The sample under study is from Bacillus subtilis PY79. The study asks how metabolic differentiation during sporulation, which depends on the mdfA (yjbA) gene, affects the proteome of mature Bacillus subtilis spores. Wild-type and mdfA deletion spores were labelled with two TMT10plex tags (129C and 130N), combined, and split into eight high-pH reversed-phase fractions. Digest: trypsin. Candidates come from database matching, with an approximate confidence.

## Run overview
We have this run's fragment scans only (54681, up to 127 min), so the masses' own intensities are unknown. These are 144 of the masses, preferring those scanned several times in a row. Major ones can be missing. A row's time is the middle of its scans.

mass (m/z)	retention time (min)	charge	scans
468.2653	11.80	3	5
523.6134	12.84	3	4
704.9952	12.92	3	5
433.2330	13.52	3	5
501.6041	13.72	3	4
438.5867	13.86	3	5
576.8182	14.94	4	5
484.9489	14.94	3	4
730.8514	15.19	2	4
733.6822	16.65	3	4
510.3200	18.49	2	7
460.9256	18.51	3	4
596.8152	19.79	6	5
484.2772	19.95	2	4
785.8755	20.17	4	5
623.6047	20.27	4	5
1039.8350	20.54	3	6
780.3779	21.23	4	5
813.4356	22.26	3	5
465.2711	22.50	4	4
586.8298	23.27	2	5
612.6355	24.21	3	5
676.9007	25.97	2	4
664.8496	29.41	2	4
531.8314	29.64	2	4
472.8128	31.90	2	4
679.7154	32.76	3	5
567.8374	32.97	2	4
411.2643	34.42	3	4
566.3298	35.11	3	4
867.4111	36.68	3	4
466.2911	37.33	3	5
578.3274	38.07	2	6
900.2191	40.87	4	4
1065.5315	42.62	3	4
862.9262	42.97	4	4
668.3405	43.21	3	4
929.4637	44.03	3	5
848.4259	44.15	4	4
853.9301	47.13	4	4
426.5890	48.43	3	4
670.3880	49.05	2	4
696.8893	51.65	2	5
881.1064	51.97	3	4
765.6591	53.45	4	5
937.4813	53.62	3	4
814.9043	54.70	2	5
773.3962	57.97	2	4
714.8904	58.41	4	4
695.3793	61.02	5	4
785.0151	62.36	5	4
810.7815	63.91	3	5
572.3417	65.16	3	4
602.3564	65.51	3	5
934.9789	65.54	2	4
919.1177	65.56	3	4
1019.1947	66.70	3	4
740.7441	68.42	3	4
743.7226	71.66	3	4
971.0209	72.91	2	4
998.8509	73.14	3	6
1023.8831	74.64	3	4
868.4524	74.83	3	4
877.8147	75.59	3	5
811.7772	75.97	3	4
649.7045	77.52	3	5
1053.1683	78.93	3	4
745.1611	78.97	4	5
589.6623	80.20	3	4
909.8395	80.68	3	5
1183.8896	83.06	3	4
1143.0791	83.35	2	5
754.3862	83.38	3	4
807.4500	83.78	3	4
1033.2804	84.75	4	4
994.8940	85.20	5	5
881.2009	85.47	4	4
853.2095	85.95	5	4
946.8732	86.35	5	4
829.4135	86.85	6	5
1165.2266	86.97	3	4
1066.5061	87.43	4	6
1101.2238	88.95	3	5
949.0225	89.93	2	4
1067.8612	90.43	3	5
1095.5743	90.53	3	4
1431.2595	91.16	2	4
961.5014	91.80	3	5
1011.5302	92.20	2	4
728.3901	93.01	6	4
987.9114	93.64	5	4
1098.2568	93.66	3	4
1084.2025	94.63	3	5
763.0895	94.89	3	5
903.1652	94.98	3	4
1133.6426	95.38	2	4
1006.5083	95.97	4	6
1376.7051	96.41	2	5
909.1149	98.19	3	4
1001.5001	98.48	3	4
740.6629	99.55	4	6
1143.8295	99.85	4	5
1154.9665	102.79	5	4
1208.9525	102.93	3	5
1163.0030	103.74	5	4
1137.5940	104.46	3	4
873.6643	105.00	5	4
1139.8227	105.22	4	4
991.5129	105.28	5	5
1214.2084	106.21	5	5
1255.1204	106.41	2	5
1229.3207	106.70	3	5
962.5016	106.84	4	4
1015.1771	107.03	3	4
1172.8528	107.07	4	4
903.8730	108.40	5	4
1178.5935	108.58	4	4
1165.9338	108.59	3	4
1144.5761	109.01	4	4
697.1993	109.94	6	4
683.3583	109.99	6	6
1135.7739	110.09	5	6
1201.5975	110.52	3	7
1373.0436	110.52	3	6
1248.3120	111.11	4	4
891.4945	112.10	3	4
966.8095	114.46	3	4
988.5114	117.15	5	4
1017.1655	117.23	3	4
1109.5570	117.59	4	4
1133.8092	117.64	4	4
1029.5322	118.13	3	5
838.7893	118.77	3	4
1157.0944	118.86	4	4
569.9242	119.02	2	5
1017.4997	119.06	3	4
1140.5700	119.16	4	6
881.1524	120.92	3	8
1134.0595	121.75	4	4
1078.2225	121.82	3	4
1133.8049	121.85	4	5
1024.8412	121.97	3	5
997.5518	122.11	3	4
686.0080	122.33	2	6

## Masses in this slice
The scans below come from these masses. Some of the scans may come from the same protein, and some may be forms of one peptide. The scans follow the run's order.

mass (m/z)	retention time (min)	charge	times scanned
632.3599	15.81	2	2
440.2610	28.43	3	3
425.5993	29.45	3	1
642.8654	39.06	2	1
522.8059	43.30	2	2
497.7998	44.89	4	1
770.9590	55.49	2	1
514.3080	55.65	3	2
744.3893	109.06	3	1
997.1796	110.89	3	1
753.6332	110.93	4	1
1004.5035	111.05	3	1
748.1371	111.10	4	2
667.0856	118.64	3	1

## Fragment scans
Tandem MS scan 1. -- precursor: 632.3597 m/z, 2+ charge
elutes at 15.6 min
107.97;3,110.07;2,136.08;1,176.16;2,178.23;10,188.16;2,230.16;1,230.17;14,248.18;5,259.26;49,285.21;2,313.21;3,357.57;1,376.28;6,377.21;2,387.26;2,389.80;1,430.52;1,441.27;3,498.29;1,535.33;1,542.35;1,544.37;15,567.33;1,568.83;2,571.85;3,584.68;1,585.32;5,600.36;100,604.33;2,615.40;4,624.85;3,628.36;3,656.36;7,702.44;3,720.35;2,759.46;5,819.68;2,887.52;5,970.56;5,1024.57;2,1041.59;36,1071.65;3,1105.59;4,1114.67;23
Candidate: (tmt)-M(ox)QGSAPAK(tmt)
Probability correct: 0.90
Not ruled out: none
Source protein: Methionine--tRNA ligase (metG, P37465)
Fragment assignments:
230.17	whole tag
376.28	y1
377.21	b1
441.27	b2-CH4SO
498.29	b3-CH4SO
544.37	y3
585.32	b4-CH4SO
600.36	precursor-CH4SO++
615.40	y4
656.36	b5-CH4SO
702.44	y5
720.35	b5
759.46	y6
887.52	y7

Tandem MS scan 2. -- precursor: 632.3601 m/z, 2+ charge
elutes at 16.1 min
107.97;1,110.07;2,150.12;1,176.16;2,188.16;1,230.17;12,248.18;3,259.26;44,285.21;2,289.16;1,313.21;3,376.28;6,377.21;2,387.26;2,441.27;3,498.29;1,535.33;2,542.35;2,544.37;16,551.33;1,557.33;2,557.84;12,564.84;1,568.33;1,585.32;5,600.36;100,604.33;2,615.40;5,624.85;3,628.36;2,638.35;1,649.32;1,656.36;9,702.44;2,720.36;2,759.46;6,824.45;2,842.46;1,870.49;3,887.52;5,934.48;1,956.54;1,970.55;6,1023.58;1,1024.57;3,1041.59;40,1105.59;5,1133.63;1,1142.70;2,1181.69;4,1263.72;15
The same precursor as scan 1. The peaks in common include that scan's b1, b5, y1, y3, y4, y5, y6 and y7.
Candidate: (tmt)-M(ox)QGSAPAK(tmt)
Probability correct: 0.90
Not ruled out: none
Source protein: Methionine--tRNA ligase (metG, P37465)
Fragment assignments:
230.17	whole tag
376.28	y1
377.21	b1
441.27	b2-CH4SO
498.29	b3-CH4SO
544.37	y3
585.32	b4-CH4SO
600.36	precursor-CH4SO++
615.40	y4
649.32	b4
656.36	b5-CH4SO
702.44	y5
720.36	b5
759.46	y6
824.45	b7-CH4SO
870.49	y7-NH3
887.52	y7
1263.72	precursor

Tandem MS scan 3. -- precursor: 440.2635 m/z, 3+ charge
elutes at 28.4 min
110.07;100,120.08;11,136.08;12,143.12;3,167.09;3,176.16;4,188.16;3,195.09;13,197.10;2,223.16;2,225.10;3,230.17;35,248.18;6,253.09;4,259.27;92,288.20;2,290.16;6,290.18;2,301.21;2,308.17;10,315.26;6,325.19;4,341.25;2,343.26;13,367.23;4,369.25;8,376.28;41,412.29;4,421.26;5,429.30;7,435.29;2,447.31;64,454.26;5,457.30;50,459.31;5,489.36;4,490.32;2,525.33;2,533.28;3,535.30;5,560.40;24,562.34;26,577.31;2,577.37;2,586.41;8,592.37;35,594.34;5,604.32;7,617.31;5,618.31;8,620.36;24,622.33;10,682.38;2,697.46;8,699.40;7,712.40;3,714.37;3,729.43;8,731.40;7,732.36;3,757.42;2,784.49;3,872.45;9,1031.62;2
Candidate: HGILNSHLAK(tmt)
Probability correct: 0.99
Not ruled out: none
Source protein: D-ribose pyranase (rbsD, P36946)
Fragment assignments:
110.07	imm H
167.09	a2
195.09	b2
230.17	whole tag
290.16	b3-H2O
308.17	b3
376.28	y1
421.26	b4
429.30	y2-H2O
447.31	y2
535.30	b5
560.40	y3
594.34	a6
604.32	b6-H2O
622.33	b6
697.46	y4
784.49	y5

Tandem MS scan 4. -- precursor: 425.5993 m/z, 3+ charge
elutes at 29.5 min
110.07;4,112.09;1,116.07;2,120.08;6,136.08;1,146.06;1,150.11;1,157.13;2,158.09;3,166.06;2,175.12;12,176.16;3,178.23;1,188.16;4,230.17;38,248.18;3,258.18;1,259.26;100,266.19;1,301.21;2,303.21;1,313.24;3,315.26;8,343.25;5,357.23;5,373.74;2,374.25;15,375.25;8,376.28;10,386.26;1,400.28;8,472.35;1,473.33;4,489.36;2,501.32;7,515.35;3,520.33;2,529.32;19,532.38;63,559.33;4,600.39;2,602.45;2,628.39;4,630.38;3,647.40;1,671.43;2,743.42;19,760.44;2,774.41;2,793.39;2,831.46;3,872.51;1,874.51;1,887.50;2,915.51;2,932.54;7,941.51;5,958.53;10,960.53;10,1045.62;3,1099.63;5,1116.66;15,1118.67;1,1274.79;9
Candidate: (tmt)-IGEVDK(tmt)R
Probability correct: 0.99
Not ruled out: none
Source protein: Intracellular exo-alpha-(1->5)-L-arabinofuranosidase 1 (abfA, P94531)
Fragment assignments:
112.09	imm R-NH3
158.09	y1-NH3
175.12	y1
230.17	whole tag
258.18	y2-NH3++
315.26	a1
343.25	b1
373.74	y4++
400.28	b2
501.32	a3
515.35	y2-NH3
529.32	b3
532.38	y2
600.39	a4
628.39	b4
630.38	y3-NH3
647.40	y3
743.42	b5
915.51	y6-NH3
932.54	y6
1274.79	precursor

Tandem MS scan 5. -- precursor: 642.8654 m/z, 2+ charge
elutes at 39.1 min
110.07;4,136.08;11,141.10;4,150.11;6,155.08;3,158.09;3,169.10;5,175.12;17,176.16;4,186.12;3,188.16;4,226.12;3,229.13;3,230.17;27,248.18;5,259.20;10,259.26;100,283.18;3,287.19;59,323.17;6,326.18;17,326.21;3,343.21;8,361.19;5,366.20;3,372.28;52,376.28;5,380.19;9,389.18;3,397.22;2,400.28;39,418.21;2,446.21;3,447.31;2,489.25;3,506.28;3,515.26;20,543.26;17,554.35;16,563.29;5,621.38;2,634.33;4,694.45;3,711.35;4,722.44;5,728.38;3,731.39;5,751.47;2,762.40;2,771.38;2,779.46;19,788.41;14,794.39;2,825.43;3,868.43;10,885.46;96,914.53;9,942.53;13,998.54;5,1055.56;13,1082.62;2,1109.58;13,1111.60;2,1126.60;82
Candidate: (tmt)-GIPGPAGYPAR
Probability correct: 0.99
Not ruled out: none
Source protein: Uncharacterized protein YojB (yojB, O31861)
Fragment assignments:
136.08	imm Y
141.10	PA-CO internal
155.08	PG internal
158.09	y1-NH3
169.10	PA internal
175.12	y1
226.12	GPA internal
229.13	y2-NH3
230.17	whole tag
259.20	a1
287.19	b1
323.17	PGPA internal
326.18	y3-NH3
343.21	y3
366.20	y7++
372.28	a2
380.19	PGPAG internal
389.18	PAGY internal
400.28	b2
489.25	y4-NH3
506.28	y4
543.26	PGPAGY internal
554.35	b4
563.29	y5
634.33	y6
694.45	a6
722.44	b6
731.39	y7
751.47	a7
771.38	y8-NH3
779.46	b7
788.41	y8
868.43	y9-NH3
885.46	y9
914.53	a8
942.53	b8
998.54	y10

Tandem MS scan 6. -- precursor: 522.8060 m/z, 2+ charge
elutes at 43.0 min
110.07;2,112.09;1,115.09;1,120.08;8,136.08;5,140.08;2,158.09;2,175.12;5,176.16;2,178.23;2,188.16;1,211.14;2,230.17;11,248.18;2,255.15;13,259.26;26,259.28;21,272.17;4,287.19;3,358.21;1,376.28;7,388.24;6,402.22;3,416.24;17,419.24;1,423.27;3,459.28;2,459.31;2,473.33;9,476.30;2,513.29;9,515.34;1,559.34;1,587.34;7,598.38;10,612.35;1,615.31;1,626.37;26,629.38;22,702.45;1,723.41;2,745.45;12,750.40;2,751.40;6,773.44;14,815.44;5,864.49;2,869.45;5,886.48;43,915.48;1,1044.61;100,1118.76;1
Candidate: (tmt)-GEPLFPR
Probability correct: 0.99
Not ruled out: none
Source protein: Methionine--tRNA ligase (metG, P37465)
Fragment assignments:
112.09	imm R-NH3
120.08	imm F
158.09	y1-NH3
175.12	y1
230.17	whole tag
255.15	y2-NH3
272.17	y2
287.19	b1
358.21	PLF internal
388.24	a2
402.22	y3-NH3
416.24	b2
419.24	y3
513.29	b3
598.38	a4
612.35	y5-NH3
626.37	b4
629.38	y5
745.45	a5
773.44	b5
1044.61	precursor

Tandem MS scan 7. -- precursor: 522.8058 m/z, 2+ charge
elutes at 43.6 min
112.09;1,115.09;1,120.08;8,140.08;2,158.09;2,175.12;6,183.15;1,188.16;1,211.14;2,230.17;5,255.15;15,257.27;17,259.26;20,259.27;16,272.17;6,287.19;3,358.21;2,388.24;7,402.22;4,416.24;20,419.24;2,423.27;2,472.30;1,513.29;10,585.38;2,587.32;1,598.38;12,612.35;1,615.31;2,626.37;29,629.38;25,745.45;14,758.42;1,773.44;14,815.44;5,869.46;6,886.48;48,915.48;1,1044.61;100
The same precursor as scan 6. Recurring here: scan 6's b2, b3, b4, b5, y1, y2, y3 and y5.
Candidate: (tmt)-GEPLFPR
Probability correct: 0.99
Not ruled out: none
Source protein: Methionine--tRNA ligase (metG, P37465)
Fragment assignments:
112.09	imm R-NH3
120.08	imm F
158.09	y1-NH3
175.12	y1
230.17	whole tag
255.15	y2-NH3
272.17	y2
287.19	b1
358.21	PLF internal
388.24	a2
402.22	y3-NH3
416.24	b2
419.24	y3
513.29	b3
598.38	a4
612.35	y5-NH3
626.37	b4
629.38	y5
745.45	a5
758.42	y6
773.44	b5
1044.61	precursor

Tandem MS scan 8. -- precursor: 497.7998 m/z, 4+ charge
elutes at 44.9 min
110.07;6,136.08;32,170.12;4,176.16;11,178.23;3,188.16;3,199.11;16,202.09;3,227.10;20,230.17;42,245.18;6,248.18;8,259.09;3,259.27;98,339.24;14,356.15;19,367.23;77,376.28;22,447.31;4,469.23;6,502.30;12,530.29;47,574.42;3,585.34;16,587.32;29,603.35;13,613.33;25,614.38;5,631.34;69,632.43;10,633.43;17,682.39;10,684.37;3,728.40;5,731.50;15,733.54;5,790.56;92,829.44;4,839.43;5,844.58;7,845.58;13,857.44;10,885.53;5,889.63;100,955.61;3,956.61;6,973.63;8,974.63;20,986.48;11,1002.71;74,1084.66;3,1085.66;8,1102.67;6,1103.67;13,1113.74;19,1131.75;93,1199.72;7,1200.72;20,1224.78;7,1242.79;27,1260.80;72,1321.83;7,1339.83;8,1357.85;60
Candidate: (tmt)-HYTPEELVGK(tmt)K(tmt)
Probability correct: 0.99
Not ruled out: none
Source protein: Methionine--tRNA ligase (metG, P37465)
Fragment assignments:
110.07	imm H
136.08	imm Y
199.11	TP internal
227.10	PE internal
230.17	whole tag
245.18	y2+++
259.09	EE internal
339.24	a1
356.15	PEE internal
367.23	b1
376.28	y1
469.23	PEEL internal
502.30	a2
530.29	b2
603.35	a3
613.33	b3-H2O
631.34	b3
728.40	b4
733.54	y2
790.56	y3
829.44	a5
839.43	b5-H2O
857.44	b5
889.63	y4
986.48	b6
1002.71	y5
1113.74	y6-H2O
1131.75	y6
1242.79	y7-H2O
1260.80	y7
1339.83	y8-H2O
1357.85	y8

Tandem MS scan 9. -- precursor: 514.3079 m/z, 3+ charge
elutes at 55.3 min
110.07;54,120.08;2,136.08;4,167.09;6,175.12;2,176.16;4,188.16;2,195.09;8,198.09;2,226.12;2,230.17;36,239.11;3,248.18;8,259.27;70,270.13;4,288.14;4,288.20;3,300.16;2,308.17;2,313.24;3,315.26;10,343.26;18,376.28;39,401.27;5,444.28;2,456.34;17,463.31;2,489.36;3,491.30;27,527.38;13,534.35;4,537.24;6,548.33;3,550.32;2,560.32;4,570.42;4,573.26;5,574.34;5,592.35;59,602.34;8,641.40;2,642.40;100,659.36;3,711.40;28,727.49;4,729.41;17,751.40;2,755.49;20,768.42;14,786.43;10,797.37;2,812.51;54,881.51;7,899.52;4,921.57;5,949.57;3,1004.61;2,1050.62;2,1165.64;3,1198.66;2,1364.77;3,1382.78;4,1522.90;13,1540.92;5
Candidate: (tmt)-ILADLGHTDK(tmt)
Probability correct: 0.99
Not ruled out: none
Source protein: D-ribose pyranase (rbsD, P36946)
Fragment assignments:
110.07	imm H
167.09	GH-CO internal
195.09	GH internal
230.17	whole tag
239.11	HT internal
300.16	LAD internal
308.17	LGH internal
315.26	a1
343.26	b1
376.28	y1
456.34	b2
491.30	y2
527.38	b3
574.34	y3-H2O
592.35	y3
642.40	b4
711.40	y4-H2O
727.49	a5
729.41	y4
755.49	b5
768.42	y5-H2O
786.43	y5
812.51	b6
881.51	y6-H2O
899.52	y6
921.57	a7
949.57	b7
1050.62	b8
1165.64	b9
1198.66	y9
1540.92	precursor

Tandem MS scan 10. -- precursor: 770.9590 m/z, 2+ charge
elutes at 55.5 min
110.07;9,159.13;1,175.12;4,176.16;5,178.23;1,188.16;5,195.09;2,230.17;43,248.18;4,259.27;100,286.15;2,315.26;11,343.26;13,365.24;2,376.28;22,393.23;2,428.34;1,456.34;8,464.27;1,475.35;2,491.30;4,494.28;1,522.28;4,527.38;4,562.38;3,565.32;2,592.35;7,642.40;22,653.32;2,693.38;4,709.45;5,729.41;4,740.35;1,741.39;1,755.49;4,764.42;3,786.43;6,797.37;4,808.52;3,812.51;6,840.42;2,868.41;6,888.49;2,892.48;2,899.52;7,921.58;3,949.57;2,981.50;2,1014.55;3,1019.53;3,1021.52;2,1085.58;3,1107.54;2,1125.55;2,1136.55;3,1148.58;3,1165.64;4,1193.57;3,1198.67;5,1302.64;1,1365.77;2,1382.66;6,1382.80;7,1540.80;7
The same neutral mass as scan 9, at another charge and at about the same time. The peaks in common include scan 9's b9, y1, y2, y3, y4, y5, y6 and y9.
Candidate: (tmt)-ILADLGHTDK(tmt)
Probability correct: 0.99
Not ruled out: none
Source protein: D-ribose pyranase (rbsD, P36946)
Fragment assignments:
110.07	imm H
230.17	whole tag
315.26	a1
343.26	b1
376.28	y1
428.34	a2
456.34	b2
491.30	y2
527.38	b3
592.35	y3
642.40	b4
729.41	y4
755.49	b5
786.43	y5
812.51	b6
899.52	y6
921.58	a7
949.57	b7
1014.55	y7
1085.58	y8
1165.64	b9
1198.67	y9
Further peaks fit a co-eluting peptide: (tmt)-YEMSGALSGLQR, 2+, precursor 770.90. Ions: y1 175.12, b2 522.28, b3 653.32, b4 740.35, b5 797.37, b6 868.41, y9 888.49, b7 981.50, y10 1019.53, b9 1125.55, y11 1148.58

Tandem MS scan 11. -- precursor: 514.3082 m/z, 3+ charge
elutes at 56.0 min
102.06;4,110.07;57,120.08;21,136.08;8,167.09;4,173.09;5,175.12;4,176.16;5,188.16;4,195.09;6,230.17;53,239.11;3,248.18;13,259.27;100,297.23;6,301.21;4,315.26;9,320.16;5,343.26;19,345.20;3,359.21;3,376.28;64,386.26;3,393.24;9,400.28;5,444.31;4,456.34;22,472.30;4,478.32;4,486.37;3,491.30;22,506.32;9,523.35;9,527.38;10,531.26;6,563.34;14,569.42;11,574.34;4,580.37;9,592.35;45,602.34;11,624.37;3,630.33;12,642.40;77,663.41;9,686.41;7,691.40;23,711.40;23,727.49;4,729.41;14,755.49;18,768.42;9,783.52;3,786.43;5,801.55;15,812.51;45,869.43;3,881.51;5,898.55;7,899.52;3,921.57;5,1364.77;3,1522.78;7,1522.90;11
Same neutral mass as scan 10, at another charge and at about the same time. Recurring here: scan 10's b5, b6, y1, y2, y3, y4, y5 and y6.
Candidate: (tmt)-ILADLGHTDK(tmt)
Probability correct: 0.99
Not ruled out: none
Source protein: D-ribose pyranase (rbsD, P36946)
Fragment assignments:
110.07	imm H
167.09	GH-CO internal
195.09	GH internal
230.17	whole tag
239.11	HT internal
315.26	a1
343.26	b1
376.28	y1
456.34	b2
491.30	y2
527.38	b3
574.34	y3-H2O
592.35	y3
642.40	b4
711.40	y4-H2O
727.49	a5
729.41	y4
755.49	b5
768.42	y5-H2O
786.43	y5
812.51	b6
881.51	y6-H2O
899.52	y6

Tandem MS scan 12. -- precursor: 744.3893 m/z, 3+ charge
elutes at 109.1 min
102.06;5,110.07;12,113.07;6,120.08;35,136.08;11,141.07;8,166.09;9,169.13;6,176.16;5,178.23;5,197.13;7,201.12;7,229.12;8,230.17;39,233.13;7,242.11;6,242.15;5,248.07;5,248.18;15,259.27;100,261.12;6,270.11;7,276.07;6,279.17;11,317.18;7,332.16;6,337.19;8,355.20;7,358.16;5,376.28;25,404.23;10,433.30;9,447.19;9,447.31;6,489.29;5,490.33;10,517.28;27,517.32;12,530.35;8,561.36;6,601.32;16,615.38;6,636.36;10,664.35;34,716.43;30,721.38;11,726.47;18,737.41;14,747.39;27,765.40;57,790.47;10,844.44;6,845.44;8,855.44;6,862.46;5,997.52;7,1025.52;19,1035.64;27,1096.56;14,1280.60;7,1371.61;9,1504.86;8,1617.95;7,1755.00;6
Candidate: (tmt)-TGEFTPYANC(cam)ILQAGVLF selected as M+1
Probability correct: 0.80
Not ruled out: (tmt)-TGEFTPYAN(deam)C(cam)ILQAGVLF [0.10]
A deamidated peptide is hard to tell from a heavier isotope of the unmodified one.
Source protein: D-ribose pyranase (rbsD, P36946)
Fragment assignments for the leading candidate:
102.06	imm E
120.08	imm F
136.08	imm Y
166.09	y1
230.17	whole tag
279.17	y2
332.16	PYA internal
489.29	a3
517.28	b3
636.36	a4
664.35	b4
737.41	a5
747.39	b5-H2O
765.40	b5
844.44	b6-H2O
845.44	b6-H2O iso1
862.46	b6
997.52	a7
1025.52	b7
1096.56	b8

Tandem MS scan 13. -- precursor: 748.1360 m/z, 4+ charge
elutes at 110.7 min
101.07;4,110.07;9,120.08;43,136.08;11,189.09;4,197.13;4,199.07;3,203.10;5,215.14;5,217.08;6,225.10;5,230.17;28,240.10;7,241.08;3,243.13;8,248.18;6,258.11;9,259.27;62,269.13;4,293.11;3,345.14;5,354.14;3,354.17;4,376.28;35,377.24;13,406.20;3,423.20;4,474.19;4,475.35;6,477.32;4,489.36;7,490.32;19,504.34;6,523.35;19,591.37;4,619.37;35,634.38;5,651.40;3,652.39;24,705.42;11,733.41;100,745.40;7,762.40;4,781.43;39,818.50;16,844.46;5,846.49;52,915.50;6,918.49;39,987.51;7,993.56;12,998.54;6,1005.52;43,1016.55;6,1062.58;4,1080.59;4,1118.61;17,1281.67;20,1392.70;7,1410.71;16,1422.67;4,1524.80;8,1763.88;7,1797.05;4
Candidate: (tmt)-FLENLFSEQEIEYLSHEEFK(tmt)
Probability correct: 0.99
Not ruled out: none
Source protein: D-ribose pyranase (rbsD, P36946)
Fragment assignments:
101.07	imm Q
110.07	imm H
120.08	imm F
136.08	imm Y
189.09	SE-CO internal
199.07	SE-H2O internal
215.14	LE-CO internal
217.08	SE internal
225.10	SH internal
230.17	whole tag
240.10	EQ-H2O internal
243.13	LE internal
258.11	EQ internal
293.11	EY internal
345.14	SEQ internal
354.14	SHE internal
376.28	y1
377.24	b1
406.20	IEY internal
474.19	SEQE internal
490.32	b2
523.35	y2
591.37	a3
619.37	b3
634.38	y3-H2O
652.39	y3
705.42	a4
733.41	b4
762.40	y10++
781.43	y4
818.50	a5
846.49	b5
918.49	y5
987.51	y6-H2O
993.56	b6
1005.52	y6
1062.58	b7-H2O
1080.59	b7
1118.61	y7
1281.67	y8
1392.70	y9-H2O
1410.71	y9
1763.88	y12-NH3

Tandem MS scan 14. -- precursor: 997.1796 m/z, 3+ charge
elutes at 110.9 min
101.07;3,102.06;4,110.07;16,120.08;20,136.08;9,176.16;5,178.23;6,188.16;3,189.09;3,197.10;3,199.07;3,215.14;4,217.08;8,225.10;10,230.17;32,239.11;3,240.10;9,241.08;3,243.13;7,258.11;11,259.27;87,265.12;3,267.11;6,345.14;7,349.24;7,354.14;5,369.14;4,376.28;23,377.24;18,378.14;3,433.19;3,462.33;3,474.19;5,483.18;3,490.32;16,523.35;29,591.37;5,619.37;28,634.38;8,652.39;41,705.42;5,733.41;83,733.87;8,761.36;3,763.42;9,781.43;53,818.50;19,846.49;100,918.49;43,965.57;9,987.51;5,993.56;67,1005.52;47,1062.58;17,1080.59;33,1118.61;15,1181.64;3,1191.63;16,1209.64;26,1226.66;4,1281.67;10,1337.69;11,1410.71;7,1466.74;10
The same neutral mass as scan 13, in a different charge state and at about the same time. Shared peaks include that scan's y2, y3, y4, y5, y6, y7, y8 and y9.
Candidate: (tmt)-FLENLFSEQEIEYLSHEEFK(tmt)
Probability correct: 0.99
Not ruled out: none
Source protein: D-ribose pyranase (rbsD, P36946)
Fragment assignments:
101.07	imm Q
102.06	imm E
110.07	imm H
120.08	imm F
136.08	imm Y
189.09	SE-CO internal
197.10	SH-CO internal
199.07	SE-H2O internal
215.14	LE-CO internal
217.08	SE internal
225.10	SH internal
230.17	whole tag
239.11	HE-CO internal
240.10	EQ-H2O internal
243.13	LE internal
258.11	EQ internal
267.11	HE internal
345.14	SEQ internal
349.24	a1
354.14	SHE internal
376.28	y1
377.24	b1
462.33	a2
474.19	SEQE internal
483.18	SHEE internal
490.32	b2
523.35	y2
591.37	a3
619.37	b3
634.38	y3-H2O
652.39	y3
705.42	a4
733.41	b4
763.42	y4-H2O
781.43	y4
818.50	a5
846.49	b5
918.49	y5
965.57	a6
987.51	y6-H2O
993.56	b6
1005.52	y6
1062.58	b7-H2O
1080.59	b7
1118.61	y7
1181.64	a8
1191.63	b8-H2O
1209.64	b8
1281.67	y8
1337.69	b9
1410.71	y9
1466.74	b10

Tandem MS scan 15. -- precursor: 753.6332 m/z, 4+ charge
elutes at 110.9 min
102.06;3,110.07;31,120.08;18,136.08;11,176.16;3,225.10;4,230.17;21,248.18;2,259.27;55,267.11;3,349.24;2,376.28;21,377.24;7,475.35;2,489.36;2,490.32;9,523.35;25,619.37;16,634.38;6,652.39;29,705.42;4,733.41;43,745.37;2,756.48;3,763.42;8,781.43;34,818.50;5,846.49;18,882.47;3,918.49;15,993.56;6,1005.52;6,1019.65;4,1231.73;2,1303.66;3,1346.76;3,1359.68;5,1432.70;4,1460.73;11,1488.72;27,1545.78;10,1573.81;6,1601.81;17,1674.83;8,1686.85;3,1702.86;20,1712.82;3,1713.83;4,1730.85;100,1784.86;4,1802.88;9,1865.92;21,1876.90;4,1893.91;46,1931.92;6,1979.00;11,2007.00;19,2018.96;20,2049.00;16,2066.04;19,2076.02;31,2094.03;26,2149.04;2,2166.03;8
Compared with scan 14, the neutral mass is about 21.99 Da heavier. Recurring here: that scan's b5, b6, y1, y2, y3, y4, y5 and y6. Shifted by that mass: scan 14's b10 to 1488.72.
Candidate: (tmt)-FLENLFSEQEIEYLSHEEFK(tmt) and a sodium ion in place of a proton (+21.982 Da), position not fixed by the fragments
Probability correct: 0.90
Not ruled out: none
Source protein: D-ribose pyranase (rbsD, P36946)
Fragment assignments:
102.06	imm E
110.07	imm H
120.08	imm F
136.08	imm Y
225.10	SH internal
230.17	whole tag
267.11	HE internal
349.24	a1
376.28	y1
377.24	b1
490.32	b2
523.35	y2
619.37	b3
634.38	y3-H2O
652.39	y3
705.42	a4
733.41	b4
763.42	y4-H2O
781.43	y4
818.50	a5
846.49	b5
918.49	y5
993.56	b6
1005.52	y6
1460.73	a10
1488.72	b10
1573.81	a11
1601.81	b11
1674.83	y11
1702.86	a12
1713.83	b12-NH3
1730.85	b12
1784.86	y12-H2O
1802.88	y12
1865.92	a13
1876.90	b13-NH3
1893.91	b13
1931.92	y13
1979.00	a14
2007.00	b14
2018.96	y14
2066.04	a15
2076.02	b15-H2O
2094.03	b15
2166.03	y15

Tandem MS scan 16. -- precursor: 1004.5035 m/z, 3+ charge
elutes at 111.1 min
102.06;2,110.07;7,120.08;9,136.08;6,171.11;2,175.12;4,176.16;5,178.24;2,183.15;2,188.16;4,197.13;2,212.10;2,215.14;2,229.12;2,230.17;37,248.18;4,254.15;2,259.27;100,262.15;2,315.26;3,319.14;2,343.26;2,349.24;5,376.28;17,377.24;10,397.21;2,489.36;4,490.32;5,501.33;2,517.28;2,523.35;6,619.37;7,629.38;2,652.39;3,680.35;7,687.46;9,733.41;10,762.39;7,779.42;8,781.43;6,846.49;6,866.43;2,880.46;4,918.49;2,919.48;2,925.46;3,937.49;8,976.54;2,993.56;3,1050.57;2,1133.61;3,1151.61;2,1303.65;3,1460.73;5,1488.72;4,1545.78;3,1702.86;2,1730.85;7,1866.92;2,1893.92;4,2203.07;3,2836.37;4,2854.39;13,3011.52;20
The same neutral mass as scan 15, in a different charge state and at about the same time. A modification may sit on another residue here, which would move the fragments between the two sites. Recurring here: scan 15's b10, b12, b13, y1, y2, y3, y4 and y5.
Candidate: (tmt)-FLENLFSEQEIEYLSHEEFK(tmt), carrying a sodium ion in place of a proton (+21.982 Da) at an undetermined site
Probability correct: 0.90
Not ruled out: none
Source protein: D-ribose pyranase (rbsD, P36946)
Fragment assignments:
102.06	imm E
110.07	imm H
120.08	imm F
136.08	imm Y
230.17	whole tag
349.24	a1
376.28	y1
377.24	b1
490.32	b2
523.35	y2
619.37	b3
652.39	y3
733.41	b4
781.43	y4
846.49	b5
918.49	y5
976.54	b6-NH3
993.56	b6
1460.73	a10
1488.72	b10
1702.86	a12
1730.85	b12
1893.92	b13
3011.52	precursor

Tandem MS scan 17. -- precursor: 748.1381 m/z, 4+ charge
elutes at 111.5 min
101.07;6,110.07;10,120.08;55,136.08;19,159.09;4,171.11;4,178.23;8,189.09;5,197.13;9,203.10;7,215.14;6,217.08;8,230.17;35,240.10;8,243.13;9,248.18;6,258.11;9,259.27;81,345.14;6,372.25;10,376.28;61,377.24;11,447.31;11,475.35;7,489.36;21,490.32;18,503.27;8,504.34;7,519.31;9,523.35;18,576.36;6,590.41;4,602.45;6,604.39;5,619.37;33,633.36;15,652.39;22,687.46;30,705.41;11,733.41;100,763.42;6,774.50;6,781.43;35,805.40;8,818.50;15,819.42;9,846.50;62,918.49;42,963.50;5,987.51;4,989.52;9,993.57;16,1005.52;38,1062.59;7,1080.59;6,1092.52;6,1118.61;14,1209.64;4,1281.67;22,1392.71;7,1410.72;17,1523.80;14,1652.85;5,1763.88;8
The same neutral mass as scan 14, at another charge. Shared peaks include scan 14's y2, y3, y4, y5, y6, y7, y8 and y9.
Candidate: (tmt)-FLENLFSEQEIEYLSHEEFK(tmt)
Probability correct: 0.99
Not ruled out: none
Source protein: D-ribose pyranase (rbsD, P36946)
Fragment assignments:
101.07	imm Q
110.07	imm H
120.08	imm F
136.08	imm Y
189.09	SE-CO internal
215.14	LE-CO internal
217.08	SE internal
230.17	whole tag
240.10	EQ-H2O internal
243.13	LE internal
258.11	EQ internal
345.14	SEQ internal
376.28	y1
377.24	b1
490.32	b2
503.27	y6++
523.35	y2
619.37	b3
652.39	y3
705.41	a4
733.41	b4
763.42	y4-H2O
781.43	y4
818.50	a5
846.50	b5
918.49	y5
987.51	y6-H2O
993.57	b6
1005.52	y6
1062.59	b7-H2O
1080.59	b7
1118.61	y7
1209.64	b8
1281.67	y8
1392.71	y9-H2O
1410.72	y9
1523.80	y10
1652.85	y11
1763.88	y12-NH3

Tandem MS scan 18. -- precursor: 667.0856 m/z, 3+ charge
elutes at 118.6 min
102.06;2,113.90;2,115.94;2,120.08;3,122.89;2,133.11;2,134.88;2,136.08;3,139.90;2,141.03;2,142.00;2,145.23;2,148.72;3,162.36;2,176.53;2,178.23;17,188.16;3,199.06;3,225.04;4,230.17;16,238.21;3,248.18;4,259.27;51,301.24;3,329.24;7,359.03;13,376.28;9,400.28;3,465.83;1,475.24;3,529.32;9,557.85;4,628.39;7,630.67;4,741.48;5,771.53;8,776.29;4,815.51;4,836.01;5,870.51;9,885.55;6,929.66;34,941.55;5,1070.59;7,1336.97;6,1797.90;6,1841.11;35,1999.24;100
Candidate: (tmt)-VAEVIEAEPVK(tmt)K(tmt)
Probability correct: 0.99
Not ruled out: none
Source protein: Methionine--tRNA ligase (metG, P37465)
Fragment assignments:
102.06	imm E
230.17	whole tag
301.24	a1
329.24	b1
376.28	y1
400.28	b2
529.32	b3
628.39	b4
741.48	b5
836.01	y11++
870.51	b6
929.66	y4
941.55	b7
1070.59	b8
1999.24	precursor

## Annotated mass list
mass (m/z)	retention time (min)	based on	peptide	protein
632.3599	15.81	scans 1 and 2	(tmt)-M(ox)QGSAPAK(tmt)	metG
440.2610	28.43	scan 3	HGILNSHLAK(tmt)	rbsD
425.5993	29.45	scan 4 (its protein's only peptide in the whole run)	(tmt)-IGEVDK(tmt)R	abfA (rests on one peptide)
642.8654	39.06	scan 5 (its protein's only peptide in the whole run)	(tmt)-GIPGPAGYPAR	yojB (rests on one peptide)
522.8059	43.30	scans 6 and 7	(tmt)-GEPLFPR	metG
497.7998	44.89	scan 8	(tmt)-HYTPEELVGK(tmt)K(tmt)	metG
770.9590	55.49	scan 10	(tmt)-ILADLGHTDK(tmt)	rbsD
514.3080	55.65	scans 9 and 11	(tmt)-ILADLGHTDK(tmt)	rbsD
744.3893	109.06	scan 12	(tmt)-TGEFTPYANC(cam)ILQAGVLF selected as M+1 (uncertain)	rbsD
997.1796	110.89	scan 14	(tmt)-FLENLFSEQEIEYLSHEEFK(tmt)	rbsD
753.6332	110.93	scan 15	(tmt)-FLENLFSEQEIEYLSHEEFK(tmt) and a sodium ion in place of a proton (+21.982 Da), position not fixed by the fragments	rbsD
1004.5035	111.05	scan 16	(tmt)-FLENLFSEQEIEYLSHEEFK(tmt) with a sodium ion in place of a proton (+21.982 Da); the site is not settled	rbsD
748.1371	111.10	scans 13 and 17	(tmt)-FLENLFSEQEIEYLSHEEFK(tmt)	rbsD
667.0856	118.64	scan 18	(tmt)-VAEVIEAEPVK(tmt)K(tmt)	metG

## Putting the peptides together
- Scans 1, 2, 6, 7, 8 and 18: 4 peptides of Methionine--tRNA ligase (metG, P37465). These scans cover residues 516-522, 536-543, 572-583 and 608-618 of its 664 residues.
- Scans 3, 9, 10, 11, 12, 13, 14, 15, 16 and 17: 4 peptides of D-ribose pyranase (rbsD, P36946). These scans cover residues 4-23, 83-102 and 114-131 of its 131 residues.